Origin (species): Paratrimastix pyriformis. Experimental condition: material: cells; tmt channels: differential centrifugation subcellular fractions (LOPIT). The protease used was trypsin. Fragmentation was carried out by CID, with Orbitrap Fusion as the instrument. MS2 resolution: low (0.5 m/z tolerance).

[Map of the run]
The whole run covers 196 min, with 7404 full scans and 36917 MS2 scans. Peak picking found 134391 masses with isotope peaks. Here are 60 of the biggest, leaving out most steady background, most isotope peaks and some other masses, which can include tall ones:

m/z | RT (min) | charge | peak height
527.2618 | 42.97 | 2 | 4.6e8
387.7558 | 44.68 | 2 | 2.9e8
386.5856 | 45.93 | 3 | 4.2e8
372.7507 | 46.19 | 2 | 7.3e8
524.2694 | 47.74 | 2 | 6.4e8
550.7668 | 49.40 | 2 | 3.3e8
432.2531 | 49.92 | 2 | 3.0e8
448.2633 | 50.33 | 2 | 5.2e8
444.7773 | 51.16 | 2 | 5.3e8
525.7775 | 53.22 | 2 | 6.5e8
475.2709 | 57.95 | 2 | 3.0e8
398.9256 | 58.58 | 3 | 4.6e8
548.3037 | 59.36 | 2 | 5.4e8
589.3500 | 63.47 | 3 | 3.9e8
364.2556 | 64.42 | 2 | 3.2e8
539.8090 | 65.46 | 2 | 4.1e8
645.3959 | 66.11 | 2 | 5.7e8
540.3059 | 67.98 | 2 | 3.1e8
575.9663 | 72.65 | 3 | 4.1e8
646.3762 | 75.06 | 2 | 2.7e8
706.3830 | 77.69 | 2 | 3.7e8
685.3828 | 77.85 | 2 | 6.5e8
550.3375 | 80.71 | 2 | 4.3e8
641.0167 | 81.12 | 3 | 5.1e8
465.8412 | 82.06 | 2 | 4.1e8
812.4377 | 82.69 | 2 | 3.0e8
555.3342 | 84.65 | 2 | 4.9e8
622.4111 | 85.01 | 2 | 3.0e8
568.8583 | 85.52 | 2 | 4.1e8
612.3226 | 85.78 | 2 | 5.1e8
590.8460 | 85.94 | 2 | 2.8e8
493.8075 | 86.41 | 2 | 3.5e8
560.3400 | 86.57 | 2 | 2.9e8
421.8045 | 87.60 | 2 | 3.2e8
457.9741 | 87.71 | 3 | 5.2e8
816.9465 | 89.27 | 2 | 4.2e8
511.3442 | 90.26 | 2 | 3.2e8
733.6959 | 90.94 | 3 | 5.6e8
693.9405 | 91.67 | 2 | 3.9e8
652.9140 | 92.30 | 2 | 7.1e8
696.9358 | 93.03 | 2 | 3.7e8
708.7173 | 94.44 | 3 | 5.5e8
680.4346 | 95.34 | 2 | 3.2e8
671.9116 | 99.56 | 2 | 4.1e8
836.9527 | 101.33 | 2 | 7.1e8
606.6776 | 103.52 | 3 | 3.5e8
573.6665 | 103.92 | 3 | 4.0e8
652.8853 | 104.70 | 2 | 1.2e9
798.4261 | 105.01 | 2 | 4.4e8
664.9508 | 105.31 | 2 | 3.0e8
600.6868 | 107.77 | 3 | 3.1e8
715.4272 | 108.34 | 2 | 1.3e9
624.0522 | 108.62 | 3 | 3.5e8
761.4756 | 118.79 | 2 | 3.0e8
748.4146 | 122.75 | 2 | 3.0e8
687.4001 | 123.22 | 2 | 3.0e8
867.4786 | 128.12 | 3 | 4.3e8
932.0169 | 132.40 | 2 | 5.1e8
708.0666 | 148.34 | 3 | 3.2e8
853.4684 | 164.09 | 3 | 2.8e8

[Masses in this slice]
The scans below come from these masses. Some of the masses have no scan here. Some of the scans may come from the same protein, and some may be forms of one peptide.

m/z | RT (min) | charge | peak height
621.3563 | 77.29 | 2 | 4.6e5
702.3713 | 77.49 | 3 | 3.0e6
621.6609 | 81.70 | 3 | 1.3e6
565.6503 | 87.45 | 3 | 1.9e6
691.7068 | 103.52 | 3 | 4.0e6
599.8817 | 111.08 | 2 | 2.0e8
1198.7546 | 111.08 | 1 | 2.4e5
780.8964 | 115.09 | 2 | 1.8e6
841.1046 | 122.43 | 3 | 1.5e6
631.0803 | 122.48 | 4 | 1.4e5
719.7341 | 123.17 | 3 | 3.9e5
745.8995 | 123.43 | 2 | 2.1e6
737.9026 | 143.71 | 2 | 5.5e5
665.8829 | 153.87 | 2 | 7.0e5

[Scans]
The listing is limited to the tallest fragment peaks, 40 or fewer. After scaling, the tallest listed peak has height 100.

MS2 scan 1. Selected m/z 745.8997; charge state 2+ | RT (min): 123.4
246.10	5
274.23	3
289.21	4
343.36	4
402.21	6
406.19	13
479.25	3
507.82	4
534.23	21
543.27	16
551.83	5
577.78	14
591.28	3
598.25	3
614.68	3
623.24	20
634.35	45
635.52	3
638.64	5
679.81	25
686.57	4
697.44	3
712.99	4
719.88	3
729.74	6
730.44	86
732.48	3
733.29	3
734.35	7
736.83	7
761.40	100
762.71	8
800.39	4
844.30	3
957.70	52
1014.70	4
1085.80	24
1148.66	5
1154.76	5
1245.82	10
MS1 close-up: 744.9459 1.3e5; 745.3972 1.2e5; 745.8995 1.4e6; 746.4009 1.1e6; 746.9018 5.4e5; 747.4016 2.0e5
Match: [TMT6plex]-ITM[Oxidation]GLPVGAC[Carbamidomethyl]IN [very high]
From: 60S ribosomal protein L23 (PAPYR_3987, A0ABQ8UN69)
Fragment matches: 246.10 is y_2, 343.36 is b_1, 406.19 is y_3, 534.23 is y_5, 591.28 is b_3, 730.44 is y_7, 761.40 is b_5, 957.70 is b_7, 1014.70 is b_8, 1085.80 is b_9, 1148.66 is y_11, 1245.82 is b_10

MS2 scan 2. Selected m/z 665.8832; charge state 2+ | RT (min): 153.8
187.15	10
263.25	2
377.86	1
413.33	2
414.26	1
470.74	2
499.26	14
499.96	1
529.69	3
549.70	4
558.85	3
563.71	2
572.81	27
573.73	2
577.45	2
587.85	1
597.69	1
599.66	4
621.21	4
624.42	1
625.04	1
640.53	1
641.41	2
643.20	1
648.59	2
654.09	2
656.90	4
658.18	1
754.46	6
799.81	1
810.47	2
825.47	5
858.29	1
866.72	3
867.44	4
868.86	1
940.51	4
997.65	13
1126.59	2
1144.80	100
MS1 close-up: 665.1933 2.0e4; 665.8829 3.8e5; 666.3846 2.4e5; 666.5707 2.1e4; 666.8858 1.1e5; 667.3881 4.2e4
Match: [TMT6plex]-AIGGLLADGFPA [very high]
From: Replication factor C subunit 4 (PAPYR_287, A0ABQ8UX50)
Fragment matches: 187.15 is y_2, 641.41 is b_5, 656.90 is p-H2O^2, 754.46 is b_6, 825.47 is b_7, 940.51 is b_8, 997.65 is b_9, 1144.80 is b_10

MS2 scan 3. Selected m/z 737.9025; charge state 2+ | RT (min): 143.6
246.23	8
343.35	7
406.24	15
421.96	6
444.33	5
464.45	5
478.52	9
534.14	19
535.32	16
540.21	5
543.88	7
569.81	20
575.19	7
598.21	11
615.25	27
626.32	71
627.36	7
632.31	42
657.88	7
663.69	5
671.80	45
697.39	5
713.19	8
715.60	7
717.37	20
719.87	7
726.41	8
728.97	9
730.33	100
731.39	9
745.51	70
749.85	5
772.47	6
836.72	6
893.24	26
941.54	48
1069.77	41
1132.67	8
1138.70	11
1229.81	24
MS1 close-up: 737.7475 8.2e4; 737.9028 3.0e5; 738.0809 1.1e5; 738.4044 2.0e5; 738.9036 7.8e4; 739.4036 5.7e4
Against scan 1, the neutral mass is about 15.99 Da lighter. The peaks in common include scan 1's b_1, y_2, y_3, y_5 and y_7. Moved by the same mass: that scan's b_3 to 575.19, b_5 to 745.51, b_7 to 941.54, b_9 to 1069.77, b_10 to 1229.81.
Match: [TMT6plex]-ITMGLPVGAC[Carbamidomethyl]IN [very high]
From: 60S ribosomal protein L23 (PAPYR_3987, A0ABQ8UN69)
Fragment matches: 246.23 is y_2, 343.35 is b_1, 406.24 is y_3, 444.33 is b_2, 534.14 is y_5, 575.19 is b_3, 632.31 is b_4, 717.37 is a_5, 728.97 is p-H2O^2, 730.33 is y_7, 731.39 is y_7 isotope, 745.51 is b_5, 941.54 is b_7, 1069.77 is b_9, 1132.67 is y_11, 1229.81 is b_10

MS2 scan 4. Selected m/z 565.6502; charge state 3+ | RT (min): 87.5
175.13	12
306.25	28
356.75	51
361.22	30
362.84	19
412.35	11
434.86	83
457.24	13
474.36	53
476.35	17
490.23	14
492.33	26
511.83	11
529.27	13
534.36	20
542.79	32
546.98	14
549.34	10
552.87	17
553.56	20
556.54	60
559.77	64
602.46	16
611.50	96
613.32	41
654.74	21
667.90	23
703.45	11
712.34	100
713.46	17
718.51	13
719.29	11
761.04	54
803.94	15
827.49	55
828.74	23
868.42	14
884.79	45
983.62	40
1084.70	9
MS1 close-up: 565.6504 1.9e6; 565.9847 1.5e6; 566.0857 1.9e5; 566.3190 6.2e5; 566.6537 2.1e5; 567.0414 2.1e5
Match: [TMT6plex]-NLVGVDGVTHIADR [very high]
From: a variant or close relative of Hydroxylamine reductase (PAPYR_356, A0ABQ8UVG7)
Fragment matches: 175.13 is y_1, 306.25 is y_5^2, 356.75 is y_6^2 or b_5^2, 361.22 is y_3, 434.86 is y_8^2, 457.24 is b_2 or y_4-NH3, 474.36 is y_4, 492.33 is y_9^2 or b_8^2, 542.79 is b_9^2, 556.54 is b_3, 559.77 is p-H2O^3, 602.46 is b_10-H2O^2, 611.50 is y_5 or b_10^2, 613.32 is b_4, 703.45 is b_12^2, 712.34 is y_6, 713.46 is y_6 isotope, 761.04 is b_13^2, 827.49 is b_6, 868.42 is y_8, 884.79 is b_7, 983.62 is y_9 or b_8, 1084.70 is b_9

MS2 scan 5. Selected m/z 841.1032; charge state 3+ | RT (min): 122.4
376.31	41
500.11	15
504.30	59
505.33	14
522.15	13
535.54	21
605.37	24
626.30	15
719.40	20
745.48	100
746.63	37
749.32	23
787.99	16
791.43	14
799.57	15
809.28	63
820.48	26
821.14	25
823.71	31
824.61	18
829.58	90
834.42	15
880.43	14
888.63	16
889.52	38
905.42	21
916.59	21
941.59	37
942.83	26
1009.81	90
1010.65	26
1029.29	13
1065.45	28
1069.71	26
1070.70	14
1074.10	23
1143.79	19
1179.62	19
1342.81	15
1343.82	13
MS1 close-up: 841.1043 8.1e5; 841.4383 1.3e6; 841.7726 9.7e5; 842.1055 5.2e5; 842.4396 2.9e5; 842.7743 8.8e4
Compared with scan 3, the neutral mass is about 1046.50 Da heavier. Shared peaks include that scan's b_5, b_7 and b_9.
Match: [TMT6plex]-ITMGLPVGAC[Carbamidomethyl]INC[Carbamidomethyl]ADNTGAK[TMT6plex] [very high]
From: 60S ribosomal protein L23 (PAPYR_3987, A0ABQ8UN69)
Fragment matches: 376.31 is y_1, 504.30 is y_3, 505.33 is y_3 isotope, 535.54 is b_9^2, 605.37 is y_4, 719.40 is y_5, 745.48 is b_5, 746.63 is b_5 isotope, 809.28 is b_13^2, 834.42 is y_6, 905.42 is y_7, 941.59 is b_7, 1009.81 is b_17^2, 1029.29 is b_18-H2O^2, 1065.45 is y_8, 1069.71 is b_9, 1070.70 is b_9 isotope, 1179.62 is y_9, 1342.81 is b_11, 1343.82 is b_11 isotope

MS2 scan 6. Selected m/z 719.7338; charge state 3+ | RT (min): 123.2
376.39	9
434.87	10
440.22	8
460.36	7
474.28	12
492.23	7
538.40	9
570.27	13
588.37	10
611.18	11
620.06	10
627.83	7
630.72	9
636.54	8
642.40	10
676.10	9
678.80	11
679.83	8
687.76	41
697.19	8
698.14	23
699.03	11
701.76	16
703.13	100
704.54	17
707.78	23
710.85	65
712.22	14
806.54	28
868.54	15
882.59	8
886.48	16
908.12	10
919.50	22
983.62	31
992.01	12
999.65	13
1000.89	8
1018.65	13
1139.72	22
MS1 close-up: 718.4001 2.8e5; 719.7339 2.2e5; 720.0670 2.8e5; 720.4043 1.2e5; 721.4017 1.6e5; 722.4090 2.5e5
Relative to scan 4, this peptide measures about 462.25 Da heavier. Shared peaks include scan 4's y_4, y_6, y_8 and y_8^2. Shifted by that mass, divided by the ion's charge: that scan's b_3 to 1018.65 (b_7 here), b_13^2 to 992.01 (b_17^2 here).
Match: [TMT6plex]-IFTTNLVGVDGVTHIADR [very high]
From: a variant or close relative of Hydroxylamine reductase (PAPYR_356, A0ABQ8UVG7)
Fragment matches: 434.87 is y_8^2, 460.36 is b_6^2, 474.28 is y_4, 492.23 is y_9^2, 570.27 is y_11^2, 611.18 is y_5 or y_12-H2O^2, 620.06 is y_12^2, 636.54 is b_10-H2O^2, 712.22 is y_6, 806.54 is b_5, 868.54 is y_8, 908.12 is y_17^2, 919.50 is b_6, 983.62 is y_9, 992.01 is b_17^2, 1018.65 is b_7, 1139.72 is y_11

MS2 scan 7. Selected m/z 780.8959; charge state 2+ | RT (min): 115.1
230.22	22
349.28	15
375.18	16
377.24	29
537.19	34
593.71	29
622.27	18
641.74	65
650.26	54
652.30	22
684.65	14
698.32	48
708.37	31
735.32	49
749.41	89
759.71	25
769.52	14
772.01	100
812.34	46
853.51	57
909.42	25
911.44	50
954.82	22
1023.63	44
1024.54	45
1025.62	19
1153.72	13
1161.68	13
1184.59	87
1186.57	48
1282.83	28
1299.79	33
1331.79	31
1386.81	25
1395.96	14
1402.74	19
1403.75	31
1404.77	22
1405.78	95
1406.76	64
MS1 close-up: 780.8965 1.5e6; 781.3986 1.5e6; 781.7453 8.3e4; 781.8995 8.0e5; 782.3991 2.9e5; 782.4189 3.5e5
Match: [TMT6plex]-FC[Carbamidomethyl]LVC[Carbamidomethyl]NYISR [very high]
From: Replication factor C subunit 4 (PAPYR_287, A0ABQ8UX50)
Fragment matches: 349.28 is a_1, 375.18 is y_3, 377.24 is b_1, 537.19 is b_2, 622.27 is a_3, 650.26 is b_3, 652.30 is y_5, 749.41 is b_4, 772.01 is p-H2O^2, 812.34 is y_6, 909.42 is b_5, 911.44 is y_7, 1023.63 is b_6, 1024.54 is y_8, 1025.62 is y_8 isotope, 1184.59 is y_9, 1186.57 is b_7, 1299.79 is b_8, 1386.81 is b_9

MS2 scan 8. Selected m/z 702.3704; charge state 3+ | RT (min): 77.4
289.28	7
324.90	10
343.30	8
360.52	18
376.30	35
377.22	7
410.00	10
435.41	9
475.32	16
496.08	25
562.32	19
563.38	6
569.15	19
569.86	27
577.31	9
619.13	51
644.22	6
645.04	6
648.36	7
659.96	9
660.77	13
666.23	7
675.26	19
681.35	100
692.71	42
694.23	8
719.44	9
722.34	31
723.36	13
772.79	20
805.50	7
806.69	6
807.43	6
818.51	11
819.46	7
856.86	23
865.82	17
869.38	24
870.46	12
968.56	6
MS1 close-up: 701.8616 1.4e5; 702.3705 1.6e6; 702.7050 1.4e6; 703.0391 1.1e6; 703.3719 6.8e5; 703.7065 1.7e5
Match: [TMT6plex]-LPHAAVGDM[Oxidation]VM[Oxidation]C[Carbamidomethyl]SVK[TMT6plex] [very high]
From: 60S ribosomal protein L23 (PAPYR_3987, A0ABQ8UN69)
Fragment matches: 289.28 is b_3^2, 324.90 is b_4^2, 343.30 is b_1, 360.52 is b_5^2, 376.30 is y_1, 377.22 is y_1 isotope, 410.00 is b_6^2, 435.41 is y_5^2, 475.32 is y_2, 496.08 is b_8^2, 562.32 is y_3, 563.38 is y_3 isotope, 569.15 is b_9^2, 577.31 is b_3, 619.13 is b_10^2, 644.22 is y_9^2, 648.36 is b_4, 692.71 is b_11^2, 694.23 is y_10^2, 719.44 is b_5, 722.34 is y_4, 723.36 is y_4 isotope, 772.79 is b_12^2, 818.51 is b_6, 819.46 is b_6 isotope, 865.82 is b_14^2, 869.38 is y_5, 870.46 is y_5 isotope, 968.56 is y_6

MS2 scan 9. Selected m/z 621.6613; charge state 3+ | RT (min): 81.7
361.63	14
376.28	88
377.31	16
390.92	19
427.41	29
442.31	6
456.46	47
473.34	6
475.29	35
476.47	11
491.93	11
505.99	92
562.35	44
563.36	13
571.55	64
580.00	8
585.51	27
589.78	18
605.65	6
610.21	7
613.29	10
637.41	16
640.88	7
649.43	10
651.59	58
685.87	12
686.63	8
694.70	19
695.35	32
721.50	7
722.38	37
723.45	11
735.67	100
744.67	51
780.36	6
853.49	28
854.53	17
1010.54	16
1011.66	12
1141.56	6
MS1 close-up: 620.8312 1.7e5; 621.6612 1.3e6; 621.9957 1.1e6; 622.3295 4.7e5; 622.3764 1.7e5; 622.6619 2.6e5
Relative to scan 8, the neutral mass is about 242.13 Da lighter. Recurring here: that scan's y_1, y_2, y_3 and y_4. Shifted by that mass, divided by the ion's charge: scan 8's b_11^2 to 571.55 (b_9^2 here), b_12^2 to 651.59 (b_10^2 here), b_14^2 to 744.67 (b_12^2 here).
Match: [TMT6plex]-HAAVGDMVMC[Carbamidomethyl]SVK[TMT6plex] [very high]
From: 60S ribosomal protein L23 (PAPYR_3987, A0ABQ8UN69)
Fragment matches: 361.63 is y_4^2, 376.28 is y_1, 377.31 is y_1 isotope, 390.92 is b_6^2, 427.41 is y_5^2, 456.46 is b_7^2, 475.29 is y_2, 476.47 is y_2 isotope, 505.99 is b_8^2, 562.35 is y_3, 563.36 is y_3 isotope, 571.55 is b_9^2, 637.41 is a_5, 651.59 is b_10^2, 685.87 is b_11-H2O^2, 694.70 is b_11^2, 722.38 is y_4, 723.45 is y_4 isotope, 744.67 is b_12^2, 780.36 is b_6, 853.49 is y_5, 854.53 is y_5 isotope, 1010.54 is b_8, 1011.66 is b_8 isotope, 1141.56 is b_9

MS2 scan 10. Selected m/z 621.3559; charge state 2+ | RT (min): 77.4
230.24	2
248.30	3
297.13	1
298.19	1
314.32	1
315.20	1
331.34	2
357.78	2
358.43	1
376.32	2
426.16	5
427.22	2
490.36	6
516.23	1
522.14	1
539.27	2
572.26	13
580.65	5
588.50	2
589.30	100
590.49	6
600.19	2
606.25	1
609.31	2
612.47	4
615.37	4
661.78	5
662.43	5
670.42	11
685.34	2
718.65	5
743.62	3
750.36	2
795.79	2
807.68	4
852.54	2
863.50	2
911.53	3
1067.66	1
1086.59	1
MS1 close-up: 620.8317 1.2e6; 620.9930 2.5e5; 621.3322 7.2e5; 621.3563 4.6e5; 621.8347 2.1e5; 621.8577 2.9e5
Match: [TMT6plex]-QVDLPEGVR [high]
From: 60S ribosomal protein L23 (PAPYR_3987, A0ABQ8UN69)
Fragment matches: 331.34 is y_3, 572.26 is b_3, 612.47 is p-H2O^2, 670.42 is y_6, 685.34 is b_4, 911.53 is b_6

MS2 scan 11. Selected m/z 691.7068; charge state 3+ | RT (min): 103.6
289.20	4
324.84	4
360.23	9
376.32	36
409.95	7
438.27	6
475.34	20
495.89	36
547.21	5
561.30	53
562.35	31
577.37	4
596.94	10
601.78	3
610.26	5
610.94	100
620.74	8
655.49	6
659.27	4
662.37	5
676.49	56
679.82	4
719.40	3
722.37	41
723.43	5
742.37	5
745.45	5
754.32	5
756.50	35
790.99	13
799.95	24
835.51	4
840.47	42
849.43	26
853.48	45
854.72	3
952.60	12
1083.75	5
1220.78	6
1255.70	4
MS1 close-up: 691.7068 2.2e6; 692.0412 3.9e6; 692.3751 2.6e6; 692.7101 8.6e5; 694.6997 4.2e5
Against scan 8, this peptide measures about 31.99 Da lighter. Recurring here: scan 8's b_4^2, b_5, b_5^2, b_6^2, b_8^2, y_1, y_2 and y_4. Moved by the same mass, divided by the ion's charge: scan 8's b_11^2 to 676.49, b_12^2 to 756.50, b_14^2 to 849.43.
Match: [TMT6plex]-LPHAAVGDMVMC[Carbamidomethyl]SVK[TMT6plex] [very high]
From: 60S ribosomal protein L23 (PAPYR_3987, A0ABQ8UN69)
Fragment matches: 289.20 is b_3^2, 324.84 is b_4^2, 360.23 is b_5^2, 376.32 is y_1, 409.95 is b_6^2, 438.27 is b_7^2, 475.34 is y_2, 495.89 is b_8^2, 561.30 is b_9^2, 577.37 is b_3, 610.94 is b_10^2, 676.49 is b_11^2, 719.40 is b_5, 722.37 is y_4, 723.43 is y_4 isotope, 756.50 is b_12^2, 790.99 is b_13-H2O^2, 799.95 is b_13^2, 835.51 is y_5-H2O, 840.47 is b_14-H2O^2, 849.43 is b_14^2, 853.48 is y_5, 952.60 is y_6, 1083.75 is y_7, 1220.78 is b_10, 1255.70 is y_9

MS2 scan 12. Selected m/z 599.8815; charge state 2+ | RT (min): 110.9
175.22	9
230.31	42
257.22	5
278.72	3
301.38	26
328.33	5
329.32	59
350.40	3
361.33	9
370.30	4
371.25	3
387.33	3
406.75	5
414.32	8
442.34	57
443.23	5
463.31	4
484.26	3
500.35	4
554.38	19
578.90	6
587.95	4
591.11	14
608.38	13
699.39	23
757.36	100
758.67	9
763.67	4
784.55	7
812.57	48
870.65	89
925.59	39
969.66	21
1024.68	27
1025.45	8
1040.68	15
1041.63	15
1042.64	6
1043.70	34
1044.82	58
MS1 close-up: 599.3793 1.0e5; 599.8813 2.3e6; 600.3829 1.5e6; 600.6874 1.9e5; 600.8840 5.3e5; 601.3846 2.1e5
Match: [TMT6plex]-VLPC[Carbamidomethyl]IIVR [high]; or [TMT6plex]-VIPC[Carbamidomethyl]ILVR [very low]
From: 60S ribosomal protein L23 (PAPYR_3987, A0ABQ8UN69)
Fragment matches, taking the likeliest candidate: 175.22 is y_1, 257.22 is y_2-NH3, 301.38 is a_1, 329.32 is b_1, 370.30 is y_3-NH3, 387.33 is y_3, 414.32 is a_2, 442.34 is b_2, 443.23 is b_2 isotope, 500.35 is y_4, 591.11 is p-H2O^2, 699.39 is b_4, 757.36 is y_6, 784.55 is a_5, 812.57 is b_5, 870.65 is y_7, 925.59 is b_6, 1024.68 is b_7

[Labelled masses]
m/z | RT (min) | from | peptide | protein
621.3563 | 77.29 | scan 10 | [TMT6plex]-QVDLPEGVR | 60S ribosomal protein L23 (A0ABQ8UN69)
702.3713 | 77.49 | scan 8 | [TMT6plex]-LPHAAVGDM[Oxidation]VM[Oxidation]C[Carbamidomethyl]SVK[TMT6plex] | 60S ribosomal protein L23 (A0ABQ8UN69)
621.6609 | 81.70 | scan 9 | [TMT6plex]-HAAVGDMVMC[Carbamidomethyl]SVK[TMT6plex] | 60S ribosomal protein L23 (A0ABQ8UN69)
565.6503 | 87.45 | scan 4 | [TMT6plex]-NLVGVDGVTHIADR | a variant or close relative of Hydroxylamine reductase (A0ABQ8UVG7)
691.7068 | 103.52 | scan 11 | [TMT6plex]-LPHAAVGDMVMC[Carbamidomethyl]SVK[TMT6plex] | 60S ribosomal protein L23 (A0ABQ8UN69)
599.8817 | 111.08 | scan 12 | [TMT6plex]-VLPC[Carbamidomethyl]IIVR | 60S ribosomal protein L23 (A0ABQ8UN69)
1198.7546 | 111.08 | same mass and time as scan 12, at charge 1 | [TMT6plex]-VLPC[Carbamidomethyl]IIVR | 60S ribosomal protein L23 (A0ABQ8UN69)
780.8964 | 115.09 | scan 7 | [TMT6plex]-FC[Carbamidomethyl]LVC[Carbamidomethyl]NYISR | Replication factor C subunit 4 (A0ABQ8UX50)
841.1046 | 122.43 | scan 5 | [TMT6plex]-ITMGLPVGAC[Carbamidomethyl]INC[Carbamidomethyl]ADNTGAK[TMT6plex] | 60S ribosomal protein L23 (A0ABQ8UN69)
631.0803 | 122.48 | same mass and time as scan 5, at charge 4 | [TMT6plex]-ITMGLPVGAC[Carbamidomethyl]INC[Carbamidomethyl]ADNTGAK[TMT6plex] | 60S ribosomal protein L23 (A0ABQ8UN69)
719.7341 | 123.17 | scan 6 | [TMT6plex]-IFTTNLVGVDGVTHIADR | a variant or close relative of Hydroxylamine reductase (A0ABQ8UVG7)
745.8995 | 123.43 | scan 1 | [TMT6plex]-ITM[Oxidation]GLPVGAC[Carbamidomethyl]IN | 60S ribosomal protein L23 (A0ABQ8UN69)
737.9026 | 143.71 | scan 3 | [TMT6plex]-ITMGLPVGAC[Carbamidomethyl]IN | 60S ribosomal protein L23 (A0ABQ8UN69)
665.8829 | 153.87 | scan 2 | [TMT6plex]-AIGGLLADGFPA | Replication factor C subunit 4 (A0ABQ8UX50)

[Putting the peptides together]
- Scans 1, 3, 5, 8, 9, 10, 11 and 12: 6 peptides of 60S ribosomal protein L23 (PAPYR_3987, A0ABQ8UN69). These scans cover residues 141-149, 398-417, 434-448 and 458-465 of its 522 residues.
- Scans 2 and 7: 2 peptides of Replication factor C subunit 4 (PAPYR_287, A0ABQ8UX50). These scans cover residues 218-227 and 333-344 of its 487 residues.
- Scans 4 and 6: 2 peptides of Hydroxylamine reductase (PAPYR_356, A0ABQ8UVG7) or of its close relatives.